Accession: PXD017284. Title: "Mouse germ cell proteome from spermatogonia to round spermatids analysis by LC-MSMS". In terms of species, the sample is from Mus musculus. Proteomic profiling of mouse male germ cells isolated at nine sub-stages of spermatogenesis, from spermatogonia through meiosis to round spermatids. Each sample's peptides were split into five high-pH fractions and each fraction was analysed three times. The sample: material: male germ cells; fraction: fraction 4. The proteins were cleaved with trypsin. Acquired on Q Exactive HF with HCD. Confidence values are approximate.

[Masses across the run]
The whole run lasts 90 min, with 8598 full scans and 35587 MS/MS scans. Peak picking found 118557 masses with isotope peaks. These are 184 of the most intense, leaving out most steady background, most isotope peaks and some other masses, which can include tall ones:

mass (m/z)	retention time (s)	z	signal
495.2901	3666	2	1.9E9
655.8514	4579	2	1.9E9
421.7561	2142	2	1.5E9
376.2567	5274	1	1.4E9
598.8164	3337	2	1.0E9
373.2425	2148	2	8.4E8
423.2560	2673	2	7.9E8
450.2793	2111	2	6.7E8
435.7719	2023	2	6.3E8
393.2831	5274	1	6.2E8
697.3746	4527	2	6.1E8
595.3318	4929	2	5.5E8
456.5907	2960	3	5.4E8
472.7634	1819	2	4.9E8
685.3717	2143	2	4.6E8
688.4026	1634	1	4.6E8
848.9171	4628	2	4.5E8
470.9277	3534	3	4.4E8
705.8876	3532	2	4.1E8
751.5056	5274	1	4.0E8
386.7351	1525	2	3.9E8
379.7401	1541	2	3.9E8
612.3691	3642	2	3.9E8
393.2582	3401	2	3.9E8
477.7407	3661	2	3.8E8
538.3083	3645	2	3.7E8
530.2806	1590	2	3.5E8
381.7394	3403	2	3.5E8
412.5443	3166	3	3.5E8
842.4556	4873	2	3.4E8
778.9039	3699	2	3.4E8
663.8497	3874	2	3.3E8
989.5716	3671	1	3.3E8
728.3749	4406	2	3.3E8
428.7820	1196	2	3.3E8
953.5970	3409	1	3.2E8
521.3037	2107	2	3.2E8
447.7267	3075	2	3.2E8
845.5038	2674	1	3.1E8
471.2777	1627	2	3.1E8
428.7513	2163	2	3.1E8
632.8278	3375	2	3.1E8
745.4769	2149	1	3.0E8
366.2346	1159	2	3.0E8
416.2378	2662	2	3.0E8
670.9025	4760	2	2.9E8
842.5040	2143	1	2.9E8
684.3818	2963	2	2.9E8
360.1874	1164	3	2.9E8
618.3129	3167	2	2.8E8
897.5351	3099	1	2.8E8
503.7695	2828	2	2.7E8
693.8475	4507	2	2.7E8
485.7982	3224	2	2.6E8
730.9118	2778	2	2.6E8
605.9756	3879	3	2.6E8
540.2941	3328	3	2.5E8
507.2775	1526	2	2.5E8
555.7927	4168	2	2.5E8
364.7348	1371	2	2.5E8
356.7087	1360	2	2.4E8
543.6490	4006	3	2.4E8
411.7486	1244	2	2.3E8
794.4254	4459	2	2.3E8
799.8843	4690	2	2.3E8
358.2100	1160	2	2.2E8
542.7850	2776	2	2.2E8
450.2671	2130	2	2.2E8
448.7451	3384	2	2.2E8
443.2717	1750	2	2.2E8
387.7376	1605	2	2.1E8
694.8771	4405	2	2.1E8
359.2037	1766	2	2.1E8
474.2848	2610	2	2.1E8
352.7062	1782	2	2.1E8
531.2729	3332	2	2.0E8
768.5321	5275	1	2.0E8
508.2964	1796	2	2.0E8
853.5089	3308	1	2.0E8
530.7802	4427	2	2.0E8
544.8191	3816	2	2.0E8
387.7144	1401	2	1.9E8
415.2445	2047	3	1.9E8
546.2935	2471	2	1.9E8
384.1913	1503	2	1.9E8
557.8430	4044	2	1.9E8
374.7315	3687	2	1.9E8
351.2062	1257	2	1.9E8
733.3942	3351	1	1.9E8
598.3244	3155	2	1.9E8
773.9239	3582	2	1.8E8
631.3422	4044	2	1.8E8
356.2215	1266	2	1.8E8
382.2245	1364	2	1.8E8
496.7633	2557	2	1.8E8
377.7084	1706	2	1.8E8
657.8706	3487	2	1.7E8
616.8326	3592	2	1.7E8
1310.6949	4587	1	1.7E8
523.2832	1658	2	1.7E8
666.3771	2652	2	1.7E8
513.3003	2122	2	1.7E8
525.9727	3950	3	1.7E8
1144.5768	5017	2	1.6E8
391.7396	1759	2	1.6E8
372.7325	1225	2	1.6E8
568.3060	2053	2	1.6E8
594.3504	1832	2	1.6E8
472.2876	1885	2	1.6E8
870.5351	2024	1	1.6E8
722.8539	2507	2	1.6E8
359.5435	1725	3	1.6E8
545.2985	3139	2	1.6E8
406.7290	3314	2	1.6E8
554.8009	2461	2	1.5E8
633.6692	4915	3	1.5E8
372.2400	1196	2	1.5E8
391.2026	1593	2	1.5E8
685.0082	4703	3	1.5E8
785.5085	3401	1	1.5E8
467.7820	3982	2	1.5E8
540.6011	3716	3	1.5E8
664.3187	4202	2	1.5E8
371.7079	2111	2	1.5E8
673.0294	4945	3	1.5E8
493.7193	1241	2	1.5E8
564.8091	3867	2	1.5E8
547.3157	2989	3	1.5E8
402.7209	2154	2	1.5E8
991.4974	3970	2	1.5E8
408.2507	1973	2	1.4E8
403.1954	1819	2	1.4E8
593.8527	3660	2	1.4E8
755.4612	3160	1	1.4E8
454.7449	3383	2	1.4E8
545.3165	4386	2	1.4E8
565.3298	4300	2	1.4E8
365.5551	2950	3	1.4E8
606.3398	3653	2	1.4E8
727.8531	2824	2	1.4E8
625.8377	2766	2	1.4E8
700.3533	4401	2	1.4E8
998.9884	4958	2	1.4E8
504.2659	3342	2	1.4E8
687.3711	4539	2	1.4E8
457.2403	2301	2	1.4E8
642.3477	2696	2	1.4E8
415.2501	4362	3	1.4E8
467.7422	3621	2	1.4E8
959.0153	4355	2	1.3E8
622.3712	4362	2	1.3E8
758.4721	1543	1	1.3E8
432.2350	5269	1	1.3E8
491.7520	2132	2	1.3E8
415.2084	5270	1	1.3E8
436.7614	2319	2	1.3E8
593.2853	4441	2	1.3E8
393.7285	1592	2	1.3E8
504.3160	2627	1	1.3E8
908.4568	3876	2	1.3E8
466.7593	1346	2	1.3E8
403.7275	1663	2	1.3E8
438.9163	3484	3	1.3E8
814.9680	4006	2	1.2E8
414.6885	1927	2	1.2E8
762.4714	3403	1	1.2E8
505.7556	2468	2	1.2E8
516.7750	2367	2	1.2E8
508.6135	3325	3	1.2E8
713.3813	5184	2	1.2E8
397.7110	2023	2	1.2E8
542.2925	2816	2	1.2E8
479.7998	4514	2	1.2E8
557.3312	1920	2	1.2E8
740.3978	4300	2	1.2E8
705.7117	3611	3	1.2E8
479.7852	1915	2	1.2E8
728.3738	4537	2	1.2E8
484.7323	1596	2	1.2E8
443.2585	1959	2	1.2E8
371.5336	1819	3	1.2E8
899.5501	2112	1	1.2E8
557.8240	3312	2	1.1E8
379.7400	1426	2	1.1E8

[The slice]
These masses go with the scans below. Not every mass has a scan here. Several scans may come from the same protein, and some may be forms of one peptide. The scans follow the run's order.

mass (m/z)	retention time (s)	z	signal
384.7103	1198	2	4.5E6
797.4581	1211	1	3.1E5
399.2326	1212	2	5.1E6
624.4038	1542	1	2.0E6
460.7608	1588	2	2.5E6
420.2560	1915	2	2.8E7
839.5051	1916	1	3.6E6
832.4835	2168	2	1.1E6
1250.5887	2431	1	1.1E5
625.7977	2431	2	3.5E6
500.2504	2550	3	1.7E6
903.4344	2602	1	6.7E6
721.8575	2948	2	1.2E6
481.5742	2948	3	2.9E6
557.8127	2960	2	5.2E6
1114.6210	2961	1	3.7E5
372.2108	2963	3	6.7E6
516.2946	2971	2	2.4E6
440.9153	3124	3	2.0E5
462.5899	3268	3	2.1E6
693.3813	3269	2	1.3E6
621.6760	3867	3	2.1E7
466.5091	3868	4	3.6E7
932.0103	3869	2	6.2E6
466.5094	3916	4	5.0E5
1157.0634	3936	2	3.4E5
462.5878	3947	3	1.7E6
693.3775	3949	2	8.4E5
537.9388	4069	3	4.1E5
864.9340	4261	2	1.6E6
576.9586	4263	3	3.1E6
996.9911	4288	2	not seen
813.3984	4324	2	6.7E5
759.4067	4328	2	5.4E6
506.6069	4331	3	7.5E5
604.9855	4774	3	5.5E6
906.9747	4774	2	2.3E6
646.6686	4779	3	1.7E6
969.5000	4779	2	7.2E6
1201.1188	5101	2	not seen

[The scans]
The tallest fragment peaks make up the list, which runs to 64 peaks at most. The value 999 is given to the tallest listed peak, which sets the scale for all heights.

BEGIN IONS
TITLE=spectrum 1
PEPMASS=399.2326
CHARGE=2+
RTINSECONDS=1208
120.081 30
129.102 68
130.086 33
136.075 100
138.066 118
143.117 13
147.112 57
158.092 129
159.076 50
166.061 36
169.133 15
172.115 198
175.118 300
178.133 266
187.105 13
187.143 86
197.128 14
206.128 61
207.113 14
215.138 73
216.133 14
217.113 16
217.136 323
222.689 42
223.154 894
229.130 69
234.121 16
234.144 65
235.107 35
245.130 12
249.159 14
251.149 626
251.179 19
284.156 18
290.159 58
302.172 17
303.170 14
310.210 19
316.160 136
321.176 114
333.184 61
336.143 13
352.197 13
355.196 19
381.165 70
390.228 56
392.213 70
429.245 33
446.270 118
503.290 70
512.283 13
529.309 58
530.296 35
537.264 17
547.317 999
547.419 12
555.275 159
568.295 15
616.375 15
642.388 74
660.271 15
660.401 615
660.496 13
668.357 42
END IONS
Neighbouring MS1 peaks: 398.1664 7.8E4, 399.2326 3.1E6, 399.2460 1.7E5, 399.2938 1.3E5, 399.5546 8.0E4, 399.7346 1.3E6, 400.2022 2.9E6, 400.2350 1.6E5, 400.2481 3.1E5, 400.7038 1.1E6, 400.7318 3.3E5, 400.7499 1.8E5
Proposed sequence: HLTLSAR
Confidence: confident
Next best: nothing close
Annotated peaks: 158.092 y1-NH3 | 159.076 int(SA) | 175.118 y1 | 187.143 int(LT-CO) | 197.128 int(LT-H2O) | 215.138 int(LT) | 223.154 a2 | 229.130 y2-NH3 | 251.149 b2 | 302.172 int(TLS) | 303.170 b6-H2O²⁺ | 316.160 y3-NH3 | 333.184 y3 | 352.197 b3 | 390.228 parent-H2O²⁺ | 429.245 y4-NH3 | 446.270 y4 | 529.309 y5-H2O | 530.296 y5-NH3 | 547.317 y5 | 642.388 y6-H2O | 660.401 y6

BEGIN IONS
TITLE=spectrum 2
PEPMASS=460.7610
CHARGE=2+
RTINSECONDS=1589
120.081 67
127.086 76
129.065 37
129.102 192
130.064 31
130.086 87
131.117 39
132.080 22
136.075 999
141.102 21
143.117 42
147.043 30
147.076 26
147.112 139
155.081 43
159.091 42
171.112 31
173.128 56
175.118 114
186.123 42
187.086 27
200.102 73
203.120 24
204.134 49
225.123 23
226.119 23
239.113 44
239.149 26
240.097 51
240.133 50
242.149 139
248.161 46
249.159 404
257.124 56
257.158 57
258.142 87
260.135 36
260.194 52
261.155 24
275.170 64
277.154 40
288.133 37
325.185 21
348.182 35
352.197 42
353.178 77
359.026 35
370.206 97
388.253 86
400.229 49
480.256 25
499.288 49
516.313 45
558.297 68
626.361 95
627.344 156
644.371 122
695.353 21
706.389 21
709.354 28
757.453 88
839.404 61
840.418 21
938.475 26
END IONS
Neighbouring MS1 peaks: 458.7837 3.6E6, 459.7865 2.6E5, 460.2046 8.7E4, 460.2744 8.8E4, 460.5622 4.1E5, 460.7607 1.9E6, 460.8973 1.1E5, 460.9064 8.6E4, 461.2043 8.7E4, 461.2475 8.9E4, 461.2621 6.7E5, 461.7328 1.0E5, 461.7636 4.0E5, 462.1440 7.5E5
Proposed sequence: EKFQQLK
Confidence: likely
Next best: nothing close
Annotated peaks: 120.081 imm(F) | 129.102 y1-H2O | 130.086 y1-NH3 | 147.112 y1 | 240.133 b2-H2O | 258.142 b2 | 260.194 y2 | 388.253 y3 | 499.288 y4-NH3 | 516.313 y4
Further peaks fit a co-eluting peptide: GPTWVGSHGTPQR (3+, m/z 460.56): 155.081 b2 | 175.118 y1 | 400.229 y3 | 558.297 y5 | 695.353 y6 | 839.404 y8 | 938.475 y9

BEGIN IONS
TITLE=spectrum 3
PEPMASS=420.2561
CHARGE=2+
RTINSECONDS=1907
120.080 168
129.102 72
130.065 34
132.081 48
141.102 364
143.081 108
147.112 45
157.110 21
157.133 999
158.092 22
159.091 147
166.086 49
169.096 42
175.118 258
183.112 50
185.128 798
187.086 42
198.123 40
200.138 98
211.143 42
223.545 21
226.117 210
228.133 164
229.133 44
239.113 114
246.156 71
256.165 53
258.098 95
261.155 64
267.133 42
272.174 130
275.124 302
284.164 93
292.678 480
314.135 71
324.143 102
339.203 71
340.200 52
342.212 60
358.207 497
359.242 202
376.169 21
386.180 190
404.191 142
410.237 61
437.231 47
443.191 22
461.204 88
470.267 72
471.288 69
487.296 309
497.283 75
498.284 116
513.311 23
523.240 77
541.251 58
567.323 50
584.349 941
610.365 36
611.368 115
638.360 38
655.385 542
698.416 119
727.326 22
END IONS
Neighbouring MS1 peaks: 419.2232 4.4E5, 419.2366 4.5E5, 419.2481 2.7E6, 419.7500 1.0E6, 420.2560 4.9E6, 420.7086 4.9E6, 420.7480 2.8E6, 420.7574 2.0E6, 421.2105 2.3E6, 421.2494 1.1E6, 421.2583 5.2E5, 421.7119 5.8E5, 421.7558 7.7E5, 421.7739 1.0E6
Proposed sequence: ALAPQLAR
Confidence: confident
Next best: nothing close
Annotated peaks: 141.102 int(AP-CO) | 157.133 a2 | 158.092 y1-NH3 | 169.096 int(AP) | 175.118 y1 | 185.128 b2 | 198.123 int(PQ-CO) | 226.117 int(PQ) | 246.156 y2 | 256.165 b3 | 284.164 y5-NH3²⁺ | 292.678 y5²⁺ | 339.203 int(PQL) | 342.212 y3-NH3 | 359.242 y3 | 410.237 int(LAPQ) | 470.267 y4-NH3 | 487.296 y4 | 567.323 y5-NH3 | 584.349 y5 | 638.360 y6-NH3 | 655.385 y6

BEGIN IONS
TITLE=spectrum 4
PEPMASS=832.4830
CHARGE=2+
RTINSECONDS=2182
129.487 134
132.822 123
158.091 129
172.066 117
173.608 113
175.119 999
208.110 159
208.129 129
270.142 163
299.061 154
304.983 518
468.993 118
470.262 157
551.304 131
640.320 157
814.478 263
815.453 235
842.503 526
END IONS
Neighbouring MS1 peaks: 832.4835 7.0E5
Proposed sequence: unknown

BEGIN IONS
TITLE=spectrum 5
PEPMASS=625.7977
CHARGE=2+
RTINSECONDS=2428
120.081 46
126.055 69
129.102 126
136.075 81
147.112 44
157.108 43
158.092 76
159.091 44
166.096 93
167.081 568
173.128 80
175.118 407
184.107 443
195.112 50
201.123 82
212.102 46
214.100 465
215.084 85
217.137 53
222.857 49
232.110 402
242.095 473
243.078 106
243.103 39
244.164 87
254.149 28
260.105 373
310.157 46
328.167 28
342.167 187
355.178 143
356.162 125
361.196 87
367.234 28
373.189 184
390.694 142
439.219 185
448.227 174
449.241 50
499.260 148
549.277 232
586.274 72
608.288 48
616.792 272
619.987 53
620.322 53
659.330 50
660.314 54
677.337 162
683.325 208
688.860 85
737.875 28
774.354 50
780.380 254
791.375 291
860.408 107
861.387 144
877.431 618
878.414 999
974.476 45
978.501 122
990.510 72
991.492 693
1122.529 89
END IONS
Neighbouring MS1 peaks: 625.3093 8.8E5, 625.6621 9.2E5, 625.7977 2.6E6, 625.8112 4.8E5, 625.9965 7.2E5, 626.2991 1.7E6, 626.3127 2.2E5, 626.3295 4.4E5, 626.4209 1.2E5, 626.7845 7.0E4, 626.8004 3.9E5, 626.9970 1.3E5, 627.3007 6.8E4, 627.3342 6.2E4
Proposed sequence: QMLSNQTSWR
Confidence: confident
Next best: nothing close
Annotated peaks: 157.108 y1-H2O | 158.092 y1-NH3 | 159.091 imm(W) | 173.128 int(LS-CO) | 175.118 y1 | 201.123 int(LS) | 232.110 a2 | 242.095 b2-H2O | 243.078 b2-NH3 | 260.105 b2 | 355.178 b3-H2O | 356.162 b3-NH3 | 361.196 y2 | 373.189 b3 | 448.227 y3 | 549.277 y4 | 616.792 parent-H2O²⁺ | 659.330 y5-H2O | 660.314 y5-NH3 | 677.337 y5 | 774.354 y6-NH3 | 791.375 y6 | 860.408 y7-H2O | 861.387 y7-NH3 | 878.414 y7 | 974.476 y8-NH3 | 991.492 y8 | 1122.529 y9
Further peaks fit a co-eluting peptide: QMLPPPPC(+57.02)PGR (2+, m/z 625.31): 586.274 y5 | 683.325 y6 | 780.380 y7 | 877.431 y8 | 990.510 y9

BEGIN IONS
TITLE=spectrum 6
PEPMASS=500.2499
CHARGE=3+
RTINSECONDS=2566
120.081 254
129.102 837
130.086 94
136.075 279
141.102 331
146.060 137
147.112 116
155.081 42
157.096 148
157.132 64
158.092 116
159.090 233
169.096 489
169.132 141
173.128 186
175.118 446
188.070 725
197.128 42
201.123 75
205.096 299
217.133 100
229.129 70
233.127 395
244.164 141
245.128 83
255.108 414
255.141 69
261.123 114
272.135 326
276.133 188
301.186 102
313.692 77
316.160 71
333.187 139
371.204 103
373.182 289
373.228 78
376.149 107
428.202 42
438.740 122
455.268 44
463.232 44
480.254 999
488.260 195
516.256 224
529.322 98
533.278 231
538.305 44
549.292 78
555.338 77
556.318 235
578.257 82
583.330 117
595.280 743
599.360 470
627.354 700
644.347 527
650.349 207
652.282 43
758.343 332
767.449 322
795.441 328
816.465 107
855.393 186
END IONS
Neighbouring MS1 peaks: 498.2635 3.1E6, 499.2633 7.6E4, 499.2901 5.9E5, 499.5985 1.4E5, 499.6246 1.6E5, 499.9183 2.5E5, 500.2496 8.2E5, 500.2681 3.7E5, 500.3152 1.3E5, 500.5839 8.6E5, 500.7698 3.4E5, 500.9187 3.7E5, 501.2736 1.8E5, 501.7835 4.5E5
Proposed sequence: DRPFKPYN(+0.98)FSAR
Confidence: confident
Next best: nothing close
Annotated peaks: 120.081 imm(F) | 136.075 imm(Y) | 158.092 y1-NH3 | 175.118 y1 | 229.129 y2-NH3 | 255.108 b2-NH3 | 272.135 b2 | 316.160 y3-NH3 | 333.187 y3 | 371.204 b6²⁺ | 376.149 int(PYN(+0.98)) | 428.202 y7²⁺ | 463.232 y4-NH3 | 480.254 y4 | 488.260 a4 | 516.256 b4 | 529.322 int(RPFK) | 578.257 y5-NH3 | 595.280 y5 | 644.347 b5 | 758.343 y6 | 855.393 y7

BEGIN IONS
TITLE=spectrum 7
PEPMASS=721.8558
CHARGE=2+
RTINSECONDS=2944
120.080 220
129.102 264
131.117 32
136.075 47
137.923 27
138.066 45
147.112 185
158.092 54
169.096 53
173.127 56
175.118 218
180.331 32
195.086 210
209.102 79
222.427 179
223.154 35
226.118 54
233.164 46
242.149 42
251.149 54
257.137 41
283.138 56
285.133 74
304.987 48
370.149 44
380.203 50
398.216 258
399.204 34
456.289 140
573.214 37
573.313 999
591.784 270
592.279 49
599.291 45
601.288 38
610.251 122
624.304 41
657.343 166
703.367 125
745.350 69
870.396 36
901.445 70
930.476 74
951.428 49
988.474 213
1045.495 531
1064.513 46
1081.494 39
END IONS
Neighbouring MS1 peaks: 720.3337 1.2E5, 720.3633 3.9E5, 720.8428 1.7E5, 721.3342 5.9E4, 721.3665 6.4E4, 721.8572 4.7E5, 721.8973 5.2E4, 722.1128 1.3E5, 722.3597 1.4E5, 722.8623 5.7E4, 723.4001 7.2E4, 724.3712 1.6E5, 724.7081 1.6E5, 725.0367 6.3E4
Proposed sequence: IFHGSGVGDPFGPR
Confidence: confident
Next best: nothing close
Annotated peaks: 120.080 imm(F) | 158.092 y1-NH3 | 175.118 y1 | 195.086 int(HG) | 233.164 a2 | 257.137 int(FH-CO) | 285.133 int(FH) | 380.203 b3-H2O | 398.216 b3 | 573.313 y5 | 591.784 y12²⁺ | 599.291 b6 | 745.350 y7 | 870.396 b9 | 901.445 y9 | 988.474 y10 | 1045.495 y11

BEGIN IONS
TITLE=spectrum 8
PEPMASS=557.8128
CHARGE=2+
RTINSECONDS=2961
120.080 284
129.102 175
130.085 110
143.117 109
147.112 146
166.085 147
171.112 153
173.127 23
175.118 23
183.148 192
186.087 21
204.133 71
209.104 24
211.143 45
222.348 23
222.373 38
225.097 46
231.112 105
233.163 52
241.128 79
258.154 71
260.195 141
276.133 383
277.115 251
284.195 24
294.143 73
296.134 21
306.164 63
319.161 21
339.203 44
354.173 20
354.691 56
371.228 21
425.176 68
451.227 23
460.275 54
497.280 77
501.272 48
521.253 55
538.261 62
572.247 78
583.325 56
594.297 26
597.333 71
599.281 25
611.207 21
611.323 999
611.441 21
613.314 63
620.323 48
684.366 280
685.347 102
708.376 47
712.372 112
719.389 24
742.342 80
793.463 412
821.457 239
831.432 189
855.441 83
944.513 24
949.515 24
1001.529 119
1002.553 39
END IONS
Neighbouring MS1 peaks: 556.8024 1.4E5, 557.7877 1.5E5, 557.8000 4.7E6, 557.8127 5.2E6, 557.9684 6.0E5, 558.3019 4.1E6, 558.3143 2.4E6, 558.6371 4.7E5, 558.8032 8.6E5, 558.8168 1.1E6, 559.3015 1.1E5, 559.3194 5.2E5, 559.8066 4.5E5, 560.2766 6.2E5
Proposed sequence: IGLFSHAEIK
Confidence: confident
Next best: nothing close
Annotated peaks: 120.080 imm(F) | 129.102 y1-H2O | 130.085 y1-NH3 | 143.117 a2 | 147.112 y1 | 171.112 b2 | 260.195 y2 | 284.195 b3 | 296.134 int(SHA) | 354.691 b7-H2O²⁺ | 371.228 y3-H2O | 425.176 int(SHAE) | 451.227 int(HAEI) | 460.275 y4 | 501.272 y9²⁺ | 597.333 y5 | 684.366 y6 | 708.376 b7-H2O | 831.432 y7 | 855.441 b8 | 944.513 y8 | 1001.529 y9
Further peaks fit a co-eluting peptide: RPNSGSLIQVVTTDGK (3+, m/z 557.97): 204.133 y2 | 319.161 y3 | 521.253 y5 | 620.323 y6 | 712.372 b7 | 719.389 y7

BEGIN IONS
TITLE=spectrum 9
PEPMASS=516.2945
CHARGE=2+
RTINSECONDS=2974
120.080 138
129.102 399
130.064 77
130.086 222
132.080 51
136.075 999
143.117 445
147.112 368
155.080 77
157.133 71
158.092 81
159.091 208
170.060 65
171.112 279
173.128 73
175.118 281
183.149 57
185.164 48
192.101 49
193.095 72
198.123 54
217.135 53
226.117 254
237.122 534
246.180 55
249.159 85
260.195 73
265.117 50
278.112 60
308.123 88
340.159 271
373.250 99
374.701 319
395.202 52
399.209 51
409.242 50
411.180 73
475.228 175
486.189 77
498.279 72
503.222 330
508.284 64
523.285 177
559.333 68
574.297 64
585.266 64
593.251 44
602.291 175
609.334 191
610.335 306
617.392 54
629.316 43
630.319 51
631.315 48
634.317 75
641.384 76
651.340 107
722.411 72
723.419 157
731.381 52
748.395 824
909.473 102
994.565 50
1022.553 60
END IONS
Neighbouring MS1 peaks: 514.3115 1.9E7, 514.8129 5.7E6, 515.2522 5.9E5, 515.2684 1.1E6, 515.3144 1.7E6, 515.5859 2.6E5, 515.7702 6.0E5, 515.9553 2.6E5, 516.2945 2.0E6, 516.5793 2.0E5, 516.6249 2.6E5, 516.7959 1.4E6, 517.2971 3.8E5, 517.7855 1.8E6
Proposed sequence: GLIPQNYVK
Confidence: confident
Next best: nothing close
Annotated peaks: 129.102 y1-H2O | 130.086 y1-NH3 | 136.075 imm(Y) | 143.117 a2 | 147.112 y1 | 171.112 b2 | 198.123 int(PQ-CO) | 226.117 int(PQ) | 246.180 y2 | 278.112 int(NY) | 340.159 int(PQN) | 374.701 y6²⁺ | 409.242 y3 | 503.222 int(PQNY) | 523.285 y4 | 602.291 int(PQNYV) | 634.317 y5-NH3 | 651.340 y5 | 748.395 y6

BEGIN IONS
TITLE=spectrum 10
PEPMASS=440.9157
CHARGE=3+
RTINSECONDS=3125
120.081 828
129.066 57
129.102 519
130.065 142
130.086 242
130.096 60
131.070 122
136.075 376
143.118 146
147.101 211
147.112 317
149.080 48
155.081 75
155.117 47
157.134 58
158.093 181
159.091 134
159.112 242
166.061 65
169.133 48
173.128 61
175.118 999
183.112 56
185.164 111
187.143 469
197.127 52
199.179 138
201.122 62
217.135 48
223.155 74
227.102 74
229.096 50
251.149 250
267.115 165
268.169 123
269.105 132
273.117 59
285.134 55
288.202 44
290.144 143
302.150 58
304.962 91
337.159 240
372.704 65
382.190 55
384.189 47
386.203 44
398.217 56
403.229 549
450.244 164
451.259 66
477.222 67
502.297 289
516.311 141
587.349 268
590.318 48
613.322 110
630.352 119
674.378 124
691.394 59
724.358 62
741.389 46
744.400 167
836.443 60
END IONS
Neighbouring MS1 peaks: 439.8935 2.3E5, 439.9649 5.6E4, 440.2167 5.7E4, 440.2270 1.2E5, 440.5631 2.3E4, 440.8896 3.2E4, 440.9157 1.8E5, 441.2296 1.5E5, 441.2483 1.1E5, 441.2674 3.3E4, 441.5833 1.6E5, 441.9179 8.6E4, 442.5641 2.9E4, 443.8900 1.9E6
Proposed sequence: AQHLLQQVLDR
Confidence: confident
Next best: nothing close
Annotated peaks: 158.093 y1-NH3 | 175.118 y1 | 273.117 y2-NH3 | 290.144 y2 | 337.159 b3 | 386.203 y3-NH3 | 403.229 y3 | 450.244 b4 | 502.297 y4 | 516.311 b9²⁺ | 613.322 y5-NH3 | 630.352 y5 | 691.394 b6 | 741.389 y6-NH3

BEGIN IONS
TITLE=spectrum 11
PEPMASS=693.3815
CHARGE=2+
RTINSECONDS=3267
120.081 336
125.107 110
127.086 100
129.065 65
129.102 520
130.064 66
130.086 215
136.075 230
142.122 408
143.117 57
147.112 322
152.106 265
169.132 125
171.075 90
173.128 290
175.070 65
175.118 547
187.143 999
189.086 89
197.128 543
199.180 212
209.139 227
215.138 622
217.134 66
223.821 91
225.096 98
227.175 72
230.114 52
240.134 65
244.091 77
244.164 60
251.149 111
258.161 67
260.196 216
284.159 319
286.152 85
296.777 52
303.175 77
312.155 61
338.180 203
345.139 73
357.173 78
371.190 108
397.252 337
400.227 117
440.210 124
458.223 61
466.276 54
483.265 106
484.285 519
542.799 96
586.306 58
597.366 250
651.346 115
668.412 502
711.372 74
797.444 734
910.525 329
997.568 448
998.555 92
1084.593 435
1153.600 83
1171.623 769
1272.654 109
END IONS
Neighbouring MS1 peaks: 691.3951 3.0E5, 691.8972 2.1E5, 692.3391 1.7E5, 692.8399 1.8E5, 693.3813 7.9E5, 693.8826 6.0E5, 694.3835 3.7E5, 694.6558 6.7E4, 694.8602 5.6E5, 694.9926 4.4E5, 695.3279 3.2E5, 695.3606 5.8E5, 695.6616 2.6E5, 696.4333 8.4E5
Proposed sequence: LTSSSIEALSHLK
Confidence: confident
Next best: nothing close
Annotated peaks: 129.102 y1-H2O | 130.086 y1-NH3 | 147.112 y1 | 171.075 int(TS-H2O) | 175.070 int(SS) | 187.143 a2 | 189.086 int(TS) | 197.128 b2-H2O | 215.138 b2 | 225.096 int(SH) | 251.149 int(HL) | 260.196 y2 | 284.159 b3-H2O | 338.180 int(LSH) | 371.190 b4-H2O | 397.252 y3 | 458.223 b5-H2O | 466.276 y4-H2O | 484.285 y4 | 542.799 y10²⁺ | 586.306 y11²⁺ | 597.366 y5 | 668.412 y6 | 797.444 y7 | 910.525 y8 | 997.568 y9 | 1084.593 y10 | 1153.600 y11-H2O | 1171.623 y11 | 1272.654 y12

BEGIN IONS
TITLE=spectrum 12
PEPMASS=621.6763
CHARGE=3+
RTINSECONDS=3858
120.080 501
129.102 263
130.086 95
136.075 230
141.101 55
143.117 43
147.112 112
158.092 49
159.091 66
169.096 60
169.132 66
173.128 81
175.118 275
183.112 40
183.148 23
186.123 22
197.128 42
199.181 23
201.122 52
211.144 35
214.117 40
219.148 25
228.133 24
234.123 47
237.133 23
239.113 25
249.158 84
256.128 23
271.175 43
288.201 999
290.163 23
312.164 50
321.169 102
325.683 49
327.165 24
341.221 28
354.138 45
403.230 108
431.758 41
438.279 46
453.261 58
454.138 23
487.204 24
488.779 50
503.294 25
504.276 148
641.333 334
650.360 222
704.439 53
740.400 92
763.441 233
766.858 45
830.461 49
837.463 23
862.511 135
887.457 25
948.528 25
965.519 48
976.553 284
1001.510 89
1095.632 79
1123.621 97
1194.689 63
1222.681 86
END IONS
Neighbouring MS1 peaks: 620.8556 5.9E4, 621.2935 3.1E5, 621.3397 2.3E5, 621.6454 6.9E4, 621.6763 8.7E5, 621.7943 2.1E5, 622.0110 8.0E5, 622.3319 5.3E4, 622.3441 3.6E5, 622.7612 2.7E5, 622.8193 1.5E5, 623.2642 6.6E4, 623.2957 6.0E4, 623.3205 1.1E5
Proposed sequence: APIRPDIVNFVHTN(+0.98)LR
Confidence: confident
Next best: nothing close
Annotated peaks: 120.080 imm(F) | 141.101 a2 | 158.092 y1-NH3 | 169.096 b2 | 175.118 y1 | 183.148 int(PI-CO) | 186.123 int(VN-CO) | 211.144 int(PI) | 214.117 int(VN) | 237.133 int(VH) | 239.113 int(HT) | 271.175 y2-NH3 | 288.201 y2 | 312.164 y5-H2O²⁺ | 321.169 y5²⁺ | 325.683 b6²⁺ | 354.138 int(HTN(+0.98)) | 403.230 y3 | 431.758 b8²⁺ | 438.279 b4 | 488.779 b9²⁺ | 504.276 y4 | 641.333 y5 | 650.360 b6 | 740.400 y6 | 763.441 b7 | 862.511 b8 | 976.553 b9 | 1001.510 y8 | 1123.621 b10 | 1194.689 a11 | 1222.681 b11

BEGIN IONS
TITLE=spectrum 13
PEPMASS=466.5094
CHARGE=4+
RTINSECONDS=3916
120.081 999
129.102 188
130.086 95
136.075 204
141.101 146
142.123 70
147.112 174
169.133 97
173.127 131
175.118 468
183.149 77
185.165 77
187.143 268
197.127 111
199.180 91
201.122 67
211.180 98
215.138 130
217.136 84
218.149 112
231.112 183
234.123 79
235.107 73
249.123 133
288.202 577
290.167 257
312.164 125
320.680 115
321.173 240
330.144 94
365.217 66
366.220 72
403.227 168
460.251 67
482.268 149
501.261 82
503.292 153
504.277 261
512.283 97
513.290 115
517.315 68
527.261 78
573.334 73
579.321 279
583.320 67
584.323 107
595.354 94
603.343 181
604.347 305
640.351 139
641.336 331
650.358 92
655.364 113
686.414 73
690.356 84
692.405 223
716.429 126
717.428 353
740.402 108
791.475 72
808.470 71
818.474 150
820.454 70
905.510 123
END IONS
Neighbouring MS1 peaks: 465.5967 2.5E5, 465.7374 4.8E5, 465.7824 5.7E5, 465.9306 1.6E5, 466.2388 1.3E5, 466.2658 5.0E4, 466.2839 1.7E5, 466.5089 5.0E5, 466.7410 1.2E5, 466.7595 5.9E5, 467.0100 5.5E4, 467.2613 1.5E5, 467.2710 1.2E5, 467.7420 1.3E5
Same neutral mass as scan 12, at another charge. Recurring here: that scan's b6, y1, y2, y3, y4, y5, y5²⁺ and y6.
Proposed sequence: APIRPDIVNFVHTN(+0.98)LR
Confidence: confident
Next best: nothing close
Annotated peaks: 120.081 imm(F) | 141.101 a2 | 175.118 y1 | 288.202 y2 | 312.164 y5-H2O²⁺ | 321.173 y5²⁺ | 403.227 y3 | 460.251 int(VNFV) | 482.268 int(IRPD) | 501.261 y8²⁺ | 504.277 y4 | 517.315 b5-H2O | 579.321 int(PIRPD) | 603.343 b11-NH3²⁺ | 641.336 y5 | 650.358 b6 | 692.405 int(PIRPDI) | 740.402 y6

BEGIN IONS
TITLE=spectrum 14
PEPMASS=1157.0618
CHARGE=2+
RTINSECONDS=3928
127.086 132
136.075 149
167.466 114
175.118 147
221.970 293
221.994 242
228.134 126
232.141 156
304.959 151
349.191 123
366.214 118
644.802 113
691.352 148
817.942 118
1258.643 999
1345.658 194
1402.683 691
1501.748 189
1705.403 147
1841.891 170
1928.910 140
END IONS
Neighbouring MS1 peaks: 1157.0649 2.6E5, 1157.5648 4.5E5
Proposed sequence: YGGPPPGWVGSPPPSGSEVYIGR
Confidence: probable
Next best: nothing close
Annotated peaks: 136.075 imm(Y) | 175.118 y1 | 232.141 y2 | 1258.643 y12 | 1345.658 y13 | 1402.683 y14 | 1501.748 y15 | 1841.891 y18

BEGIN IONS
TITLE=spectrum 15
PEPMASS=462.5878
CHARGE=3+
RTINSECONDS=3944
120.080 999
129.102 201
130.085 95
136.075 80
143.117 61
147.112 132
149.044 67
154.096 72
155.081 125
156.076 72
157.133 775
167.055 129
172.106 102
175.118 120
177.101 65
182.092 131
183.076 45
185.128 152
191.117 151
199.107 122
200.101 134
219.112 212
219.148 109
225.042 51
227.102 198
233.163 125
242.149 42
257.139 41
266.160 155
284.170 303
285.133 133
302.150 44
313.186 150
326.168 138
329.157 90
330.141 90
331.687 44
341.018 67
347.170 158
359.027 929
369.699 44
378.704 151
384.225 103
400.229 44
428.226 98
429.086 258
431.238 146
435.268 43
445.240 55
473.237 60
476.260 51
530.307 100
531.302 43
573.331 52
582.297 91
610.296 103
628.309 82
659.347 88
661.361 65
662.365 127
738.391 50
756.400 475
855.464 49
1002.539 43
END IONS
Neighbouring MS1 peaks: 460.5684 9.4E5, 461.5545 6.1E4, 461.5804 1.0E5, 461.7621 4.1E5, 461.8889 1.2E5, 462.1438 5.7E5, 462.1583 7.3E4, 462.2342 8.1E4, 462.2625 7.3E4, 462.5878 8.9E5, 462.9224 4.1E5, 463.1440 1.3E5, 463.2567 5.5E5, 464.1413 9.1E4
Proposed sequence: AIQAFVPEVFHK
Confidence: confident
Next best: nothing close
Annotated peaks: 120.080 imm(F) | 129.102 y1-H2O | 130.085 y1-NH3 | 147.112 y1 | 157.133 a2 | 172.106 int(QA-CO) | 185.128 b2 | 191.117 int(AF-CO) | 199.107 int(PE-CO) | 200.101 int(QA) | 219.112 int(AF) | 227.102 int(PE) | 242.149 int(IQ) | 257.139 int(FH-CO) | 266.160 y2-H2O | 284.170 y2 | 285.133 int(FH) | 313.186 b3 | 326.168 int(VPE) | 347.170 int(QAF) | 369.699 y6-H2O²⁺ | 378.704 y6²⁺ | 384.225 b4 | 431.238 y3 | 473.237 int(FVPE) | 530.307 y4 | 610.296 int(PEVFH) | 659.347 y5 | 738.391 y6-H2O | 756.400 y6 | 855.464 y7 | 1002.539 y8

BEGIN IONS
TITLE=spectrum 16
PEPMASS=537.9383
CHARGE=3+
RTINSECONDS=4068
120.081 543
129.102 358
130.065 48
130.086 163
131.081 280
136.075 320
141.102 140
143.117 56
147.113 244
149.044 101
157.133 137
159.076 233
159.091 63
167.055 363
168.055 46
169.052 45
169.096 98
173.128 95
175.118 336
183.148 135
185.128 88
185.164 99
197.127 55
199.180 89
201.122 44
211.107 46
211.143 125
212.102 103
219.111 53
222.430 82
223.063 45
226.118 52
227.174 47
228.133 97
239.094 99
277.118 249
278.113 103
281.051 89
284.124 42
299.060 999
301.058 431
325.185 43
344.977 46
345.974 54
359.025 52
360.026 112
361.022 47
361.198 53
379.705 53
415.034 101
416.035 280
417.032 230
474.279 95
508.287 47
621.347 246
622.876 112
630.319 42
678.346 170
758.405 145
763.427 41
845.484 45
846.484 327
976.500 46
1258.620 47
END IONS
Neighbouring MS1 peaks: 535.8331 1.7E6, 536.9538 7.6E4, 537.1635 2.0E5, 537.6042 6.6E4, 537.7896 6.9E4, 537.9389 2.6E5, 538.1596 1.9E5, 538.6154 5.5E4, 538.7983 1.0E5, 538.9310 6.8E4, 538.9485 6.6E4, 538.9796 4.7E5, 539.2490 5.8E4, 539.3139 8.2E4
Proposed sequence: SAPPADNSLHFLWR at M+1
Confidence: confident
Next best: nothing close
Annotated peaks: 120.081 imm(F) | 131.081 a2 | 159.076 b2 | 159.091 imm(W) | 175.118 y1 | 228.133 a3 | 284.124 int(PAD) | 361.198 y2 | 379.705 y5²⁺ | 474.279 y3 | 621.347 y4 | 678.346 y11²⁺ | 758.405 y5 | 1258.620 y10

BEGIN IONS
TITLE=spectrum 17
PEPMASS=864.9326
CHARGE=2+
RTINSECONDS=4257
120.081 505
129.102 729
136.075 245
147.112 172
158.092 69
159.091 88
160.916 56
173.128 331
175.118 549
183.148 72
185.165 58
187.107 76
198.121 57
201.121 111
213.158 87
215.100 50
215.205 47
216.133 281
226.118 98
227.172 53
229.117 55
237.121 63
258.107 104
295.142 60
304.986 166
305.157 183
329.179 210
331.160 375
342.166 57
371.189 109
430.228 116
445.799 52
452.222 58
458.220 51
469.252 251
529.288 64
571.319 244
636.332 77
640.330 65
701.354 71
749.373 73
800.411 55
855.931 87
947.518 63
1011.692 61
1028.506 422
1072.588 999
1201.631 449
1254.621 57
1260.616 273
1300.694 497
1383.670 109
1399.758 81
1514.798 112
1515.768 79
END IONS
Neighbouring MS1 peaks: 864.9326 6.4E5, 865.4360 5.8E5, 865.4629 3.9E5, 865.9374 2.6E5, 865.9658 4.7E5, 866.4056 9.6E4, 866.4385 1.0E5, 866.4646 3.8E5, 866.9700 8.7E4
Proposed sequence: SLQESRPFSVEFFR
Confidence: probable
Next best: nothing close
Annotated peaks: 120.081 imm(F) | 158.092 y1-NH3 | 173.128 a2 | 175.118 y1 | 201.121 b2 | 305.157 y2-NH3 | 329.179 b3 | 371.189 int(LQE) | 430.228 a4 | 452.222 y3-NH3 | 458.220 b4 | 469.252 y3 | 636.332 y10²⁺ | 701.354 b6 | 855.931 parent-H2O²⁺ | 1028.506 y8 | 1254.621 y10-NH3 | 1260.616 b11 | 1383.670 y11-NH3

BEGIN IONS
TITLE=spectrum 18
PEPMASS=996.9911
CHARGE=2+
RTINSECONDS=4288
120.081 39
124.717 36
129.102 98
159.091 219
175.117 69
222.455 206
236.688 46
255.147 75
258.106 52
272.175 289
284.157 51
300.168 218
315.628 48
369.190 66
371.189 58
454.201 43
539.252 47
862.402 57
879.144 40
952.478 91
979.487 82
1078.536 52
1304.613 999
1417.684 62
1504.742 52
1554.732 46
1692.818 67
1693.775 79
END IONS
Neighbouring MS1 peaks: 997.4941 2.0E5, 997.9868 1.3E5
Proposed sequence: no confident match

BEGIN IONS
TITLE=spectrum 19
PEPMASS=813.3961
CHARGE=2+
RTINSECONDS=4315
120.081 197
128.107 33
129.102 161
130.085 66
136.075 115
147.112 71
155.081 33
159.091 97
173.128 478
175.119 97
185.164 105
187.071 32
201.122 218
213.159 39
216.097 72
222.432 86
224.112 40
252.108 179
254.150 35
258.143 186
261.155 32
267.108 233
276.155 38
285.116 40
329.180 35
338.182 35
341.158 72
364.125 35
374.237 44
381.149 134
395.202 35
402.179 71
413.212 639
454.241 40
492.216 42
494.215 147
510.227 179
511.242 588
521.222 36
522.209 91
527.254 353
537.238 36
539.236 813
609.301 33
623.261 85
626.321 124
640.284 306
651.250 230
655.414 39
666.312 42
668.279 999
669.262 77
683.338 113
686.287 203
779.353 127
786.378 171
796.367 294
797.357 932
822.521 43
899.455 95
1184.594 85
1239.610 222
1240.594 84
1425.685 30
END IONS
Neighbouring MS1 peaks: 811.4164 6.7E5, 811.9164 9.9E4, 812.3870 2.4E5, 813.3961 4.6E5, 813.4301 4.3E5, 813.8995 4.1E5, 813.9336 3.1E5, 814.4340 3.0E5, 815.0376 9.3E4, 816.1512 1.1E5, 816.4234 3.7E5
Proposed sequence: TVGEPGWLYGSFQGK
Confidence: probable
Next best: nothing close
Annotated peaks: 120.081 imm(F) | 129.102 y1-H2O | 130.085 y1-NH3 | 136.075 imm(Y) | 147.112 y1 | 159.091 imm(W) | 173.128 a2 | 201.122 b2 | 258.143 b3 | 786.378 y7 | 899.455 y8 | 1239.610 y11 | 1425.685 y13
Further peaks fit a co-eluting peptide: QSLIDWNNPAIINK (2+, m/z 813.43): 216.097 b2 | 261.155 y2 | 329.180 b3 | 374.237 y3 | 655.414 y6 | 1184.594 y10

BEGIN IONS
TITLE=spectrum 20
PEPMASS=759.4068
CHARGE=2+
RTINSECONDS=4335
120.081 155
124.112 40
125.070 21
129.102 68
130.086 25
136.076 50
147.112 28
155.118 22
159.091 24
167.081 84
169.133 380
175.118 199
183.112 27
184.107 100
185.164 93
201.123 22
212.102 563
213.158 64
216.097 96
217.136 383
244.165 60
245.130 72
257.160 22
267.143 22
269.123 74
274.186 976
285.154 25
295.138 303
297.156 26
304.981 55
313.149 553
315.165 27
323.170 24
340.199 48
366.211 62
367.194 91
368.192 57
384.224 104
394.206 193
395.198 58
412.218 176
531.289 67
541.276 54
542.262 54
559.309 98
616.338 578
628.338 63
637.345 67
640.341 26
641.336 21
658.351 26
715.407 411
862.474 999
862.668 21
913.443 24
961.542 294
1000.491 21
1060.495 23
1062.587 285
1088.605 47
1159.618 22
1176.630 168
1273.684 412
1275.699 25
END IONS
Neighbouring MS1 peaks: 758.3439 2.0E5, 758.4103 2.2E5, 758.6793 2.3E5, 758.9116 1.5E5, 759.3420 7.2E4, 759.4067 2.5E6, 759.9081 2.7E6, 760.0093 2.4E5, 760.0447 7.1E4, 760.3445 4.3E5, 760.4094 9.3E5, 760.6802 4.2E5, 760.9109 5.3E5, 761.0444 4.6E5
Proposed sequence: IMPNTVFVGGIDVR
Confidence: confident
Next best: nothing close
Annotated peaks: 120.081 imm(F) | 175.118 y1 | 183.112 int(TV-H2O) | 184.107 int(PN-CO) | 201.123 int(TV) | 212.102 int(PN) | 216.097 int(NT) | 217.136 a2 | 245.130 b2 | 257.160 y2-NH3 | 274.186 y2 | 295.138 int(PNT-H2O) | 297.156 int(NTV-H2O) | 313.149 int(PNT) | 315.165 int(NTV) | 412.218 int(PNTV) | 616.338 y6 | 628.338 y12-H2O²⁺ | 637.345 y12²⁺ | 658.351 int(PNTVFV) | 715.407 y7 | 862.474 y8 | 961.542 y9 | 1062.587 y10 | 1176.630 y11 | 1273.684 y12

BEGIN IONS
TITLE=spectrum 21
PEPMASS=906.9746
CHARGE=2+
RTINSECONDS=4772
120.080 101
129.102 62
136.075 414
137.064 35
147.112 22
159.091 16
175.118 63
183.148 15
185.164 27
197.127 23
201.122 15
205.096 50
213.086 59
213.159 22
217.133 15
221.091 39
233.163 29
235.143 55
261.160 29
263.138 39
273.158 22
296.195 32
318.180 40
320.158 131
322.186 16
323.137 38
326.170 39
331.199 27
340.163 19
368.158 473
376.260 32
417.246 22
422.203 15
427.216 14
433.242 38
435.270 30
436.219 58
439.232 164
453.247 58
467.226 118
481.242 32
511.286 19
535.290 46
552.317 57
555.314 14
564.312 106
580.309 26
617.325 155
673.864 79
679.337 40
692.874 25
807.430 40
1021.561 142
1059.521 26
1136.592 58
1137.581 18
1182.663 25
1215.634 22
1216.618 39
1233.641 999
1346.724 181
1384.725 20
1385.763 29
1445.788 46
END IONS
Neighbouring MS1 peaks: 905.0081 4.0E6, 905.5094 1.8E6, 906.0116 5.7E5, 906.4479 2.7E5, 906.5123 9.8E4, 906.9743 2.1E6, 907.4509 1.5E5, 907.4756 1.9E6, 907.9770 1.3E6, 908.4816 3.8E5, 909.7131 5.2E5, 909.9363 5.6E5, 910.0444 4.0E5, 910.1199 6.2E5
Proposed sequence: FGYVLPDITKDELFR
Confidence: confident
Next best: nothing close
Annotated peaks: 120.080 imm(F) | 136.075 imm(Y) | 175.118 y1 | 185.164 int(VL-CO) | 205.096 b2 | 213.086 int(PD) | 213.159 int(VL) | 221.091 int(GY) | 233.163 int(LF-CO) | 235.143 int(YV-CO) | 261.160 int(LF) | 263.138 int(YV) | 320.158 int(GYV) | 322.186 y2 | 326.170 int(LPD) | 340.163 a3 | 368.158 b3 | 427.216 int(PDIT) | 433.242 int(GYVL) | 435.270 y3 | 439.232 a4 | 467.226 b4 | 511.286 y8²⁺ | 552.317 a5 | 555.314 int(PDITK) | 564.312 y4 | 580.309 b5 | 617.325 y10²⁺ | 673.864 y11²⁺ | 679.337 y5 | 807.430 y6 | 1021.561 y8 | 1136.592 y9 | 1215.634 y10-H2O | 1216.618 y10-NH3 | 1233.641 y10 | 1346.724 y11 | 1445.788 y12

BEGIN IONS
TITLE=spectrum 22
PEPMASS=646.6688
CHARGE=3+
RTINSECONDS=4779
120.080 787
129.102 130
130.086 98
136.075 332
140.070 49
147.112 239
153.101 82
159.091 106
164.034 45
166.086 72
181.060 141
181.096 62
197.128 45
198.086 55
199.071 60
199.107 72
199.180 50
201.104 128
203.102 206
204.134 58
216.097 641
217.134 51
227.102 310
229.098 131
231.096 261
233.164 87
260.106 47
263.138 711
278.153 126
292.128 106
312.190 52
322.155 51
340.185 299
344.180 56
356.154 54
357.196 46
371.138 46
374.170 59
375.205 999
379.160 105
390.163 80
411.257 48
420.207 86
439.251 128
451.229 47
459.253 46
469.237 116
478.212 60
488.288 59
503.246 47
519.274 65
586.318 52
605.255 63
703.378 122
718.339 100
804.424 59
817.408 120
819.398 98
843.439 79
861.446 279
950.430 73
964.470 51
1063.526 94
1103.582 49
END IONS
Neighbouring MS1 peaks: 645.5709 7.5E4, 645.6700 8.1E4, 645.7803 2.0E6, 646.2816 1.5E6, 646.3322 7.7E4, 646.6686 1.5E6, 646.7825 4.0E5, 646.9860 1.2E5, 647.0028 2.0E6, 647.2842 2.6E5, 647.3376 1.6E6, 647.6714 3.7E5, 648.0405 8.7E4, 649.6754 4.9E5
Proposed sequence: SQYPEIVFLGTGSAIPMK
Confidence: confident
Next best: nothing close
Annotated peaks: 120.080 imm(F) | 129.102 y1-H2O | 130.086 y1-NH3 | 136.075 imm(Y) | 147.112 y1 | 198.086 b2-H2O | 199.071 b2-NH3 | 199.107 int(PE-CO) | 201.104 int(PM-CO) | 216.097 b2 | 227.102 int(PE) | 229.098 int(PM) | 278.153 y2 | 292.128 int(QY) | 340.185 int(PEI) | 357.196 y3-H2O | 375.205 y3 | 379.160 b3 | 390.163 int(YPE) | 439.251 int(PEIV) | 488.288 y4 | 503.246 int(YPEI) | 586.318 int(PEIVF) | 605.255 b5 | 703.378 y7 | 718.339 b6 | 804.424 y8 | 817.408 b7 | 843.439 y9-H2O | 861.446 y9 | 964.470 b8 | 1103.582 y11-H2O

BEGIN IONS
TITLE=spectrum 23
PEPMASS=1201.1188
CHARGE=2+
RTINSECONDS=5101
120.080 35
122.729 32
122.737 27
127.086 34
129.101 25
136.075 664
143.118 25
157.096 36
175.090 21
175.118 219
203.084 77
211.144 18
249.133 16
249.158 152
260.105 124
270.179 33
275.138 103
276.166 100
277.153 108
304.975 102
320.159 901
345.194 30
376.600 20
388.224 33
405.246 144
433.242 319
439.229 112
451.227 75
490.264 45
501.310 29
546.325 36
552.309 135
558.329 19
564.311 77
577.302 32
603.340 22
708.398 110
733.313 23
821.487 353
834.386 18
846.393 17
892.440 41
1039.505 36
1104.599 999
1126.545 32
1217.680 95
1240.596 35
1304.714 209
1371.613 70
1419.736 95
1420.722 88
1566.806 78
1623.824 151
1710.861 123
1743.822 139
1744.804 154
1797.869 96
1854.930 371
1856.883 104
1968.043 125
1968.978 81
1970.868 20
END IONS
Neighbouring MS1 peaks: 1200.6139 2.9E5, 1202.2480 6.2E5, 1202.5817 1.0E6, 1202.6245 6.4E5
Proposed sequence: GVYIIGSSGFDSIPADLGVLYTR at M+1
Confidence: probable
Next best: nothing close
Annotated peaks: 120.080 imm(F) | 129.101 a2 | 136.075 imm(Y) | 157.096 b2 | 175.118 y1 | 211.144 int(IP) | 249.158 int(YI-CO) | 270.179 int(LGV) | 276.166 y2 | 277.153 int(YI) | 320.159 b3 | 405.246 a4 | 433.242 b4 | 439.229 y3 | 546.325 b5 | 552.309 y4 | 603.340 b6 | 708.398 y6 | 821.487 y7 | 1104.599 y10 | 1217.680 y11 | 1304.714 y12 | 1419.736 y13 | 1566.806 y14 | 1623.824 y15 | 1710.861 y16 | 1797.869 y17 | 1854.930 y18

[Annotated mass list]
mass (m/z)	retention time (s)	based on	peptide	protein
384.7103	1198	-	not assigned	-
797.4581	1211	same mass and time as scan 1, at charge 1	HLTLSAR	Arhgap10
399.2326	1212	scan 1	HLTLSAR	Arhgap10
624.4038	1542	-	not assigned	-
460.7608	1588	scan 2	EKFQQLK (uncertain)	Bnip1, if the peptide is right
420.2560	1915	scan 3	ALAPQLAR	Spr
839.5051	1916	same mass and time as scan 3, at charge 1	ALAPQLAR	Spr
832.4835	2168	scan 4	not assigned	-
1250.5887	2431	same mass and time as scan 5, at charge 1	QMLSNQTSWR	Bnip1
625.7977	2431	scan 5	QMLSNQTSWR	Bnip1
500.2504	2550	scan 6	DRPFKPYN(+0.98)FSAR	Farsa
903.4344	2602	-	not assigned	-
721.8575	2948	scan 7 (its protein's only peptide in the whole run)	IFHGSGVGDPFGPR	Spryd3 (rests on one peptide)
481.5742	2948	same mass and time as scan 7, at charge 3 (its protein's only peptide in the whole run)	IFHGSGVGDPFGPR	Spryd3 (rests on one peptide)
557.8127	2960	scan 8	IGLFSHAEIK	Utp6
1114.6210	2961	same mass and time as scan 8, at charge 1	IGLFSHAEIK	Utp6
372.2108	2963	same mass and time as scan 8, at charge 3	IGLFSHAEIK	Utp6
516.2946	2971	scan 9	GLIPQNYVK	Arhgap10
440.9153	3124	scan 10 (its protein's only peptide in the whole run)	AQHLLQQVLDR	Plekhh1 (rests on one peptide)
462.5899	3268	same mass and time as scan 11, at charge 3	LTSSSIEALSHLK	Cd180
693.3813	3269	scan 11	LTSSSIEALSHLK	Cd180
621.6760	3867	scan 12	APIRPDIVNFVHTN(+0.98)LR	Rpl4
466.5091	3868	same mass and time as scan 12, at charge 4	APIRPDIVNFVHTN(+0.98)LR	Rpl4
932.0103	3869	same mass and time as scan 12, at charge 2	APIRPDIVNFVHTN(+0.98)LR	Rpl4
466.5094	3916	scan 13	APIRPDIVNFVHTN(+0.98)LR	Rpl4
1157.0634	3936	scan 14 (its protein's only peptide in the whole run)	YGGPPPGWVGSPPPSGSEVYIGR	Dnd1 (rests on one peptide)
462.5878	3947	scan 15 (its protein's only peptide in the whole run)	AIQAFVPEVFHK	Top3a (rests on one peptide)
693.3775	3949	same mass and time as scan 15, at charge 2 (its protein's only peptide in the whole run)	AIQAFVPEVFHK	Top3a (rests on one peptide)
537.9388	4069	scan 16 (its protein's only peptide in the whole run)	SAPPADNSLHFLWR at M+1	Shprh (rests on one peptide)
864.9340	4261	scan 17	SLQESRPFSVEFFR	Utp6
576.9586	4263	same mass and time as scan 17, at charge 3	SLQESRPFSVEFFR	Utp6
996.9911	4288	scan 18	not assigned	-
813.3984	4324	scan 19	TVGEPGWLYGSFQGK	Itsn2
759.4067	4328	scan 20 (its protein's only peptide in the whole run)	IMPNTVFVGGIDVR	Dazl (rests on one peptide)
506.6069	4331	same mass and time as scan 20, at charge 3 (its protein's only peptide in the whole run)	IMPNTVFVGGIDVR	Dazl (rests on one peptide)
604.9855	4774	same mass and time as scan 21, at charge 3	FGYVLPDITKDELFR	Mrpl15
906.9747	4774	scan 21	FGYVLPDITKDELFR	Mrpl15
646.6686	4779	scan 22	SQYPEIVFLGTGSAIPMK	Elac2
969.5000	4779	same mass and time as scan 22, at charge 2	SQYPEIVFLGTGSAIPMK	Elac2
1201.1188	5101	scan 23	GVYIIGSSGFDSIPADLGVLYTR at M+1	-

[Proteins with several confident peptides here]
- Scans 1 and 9: 2 peptides of Rho GTPase-activating protein 10 (Arhgap10, Q6Y5D8). These scans cover residues 148-154 and 776-784 of its 786 residues.
- Scans 8 and 17: 2 peptides of U3 small nucleolar RNA-associated protein 6 homolog (Utp6, Q8VCY6). These scans cover residues 22-31 and 500-513 of its 597 residues.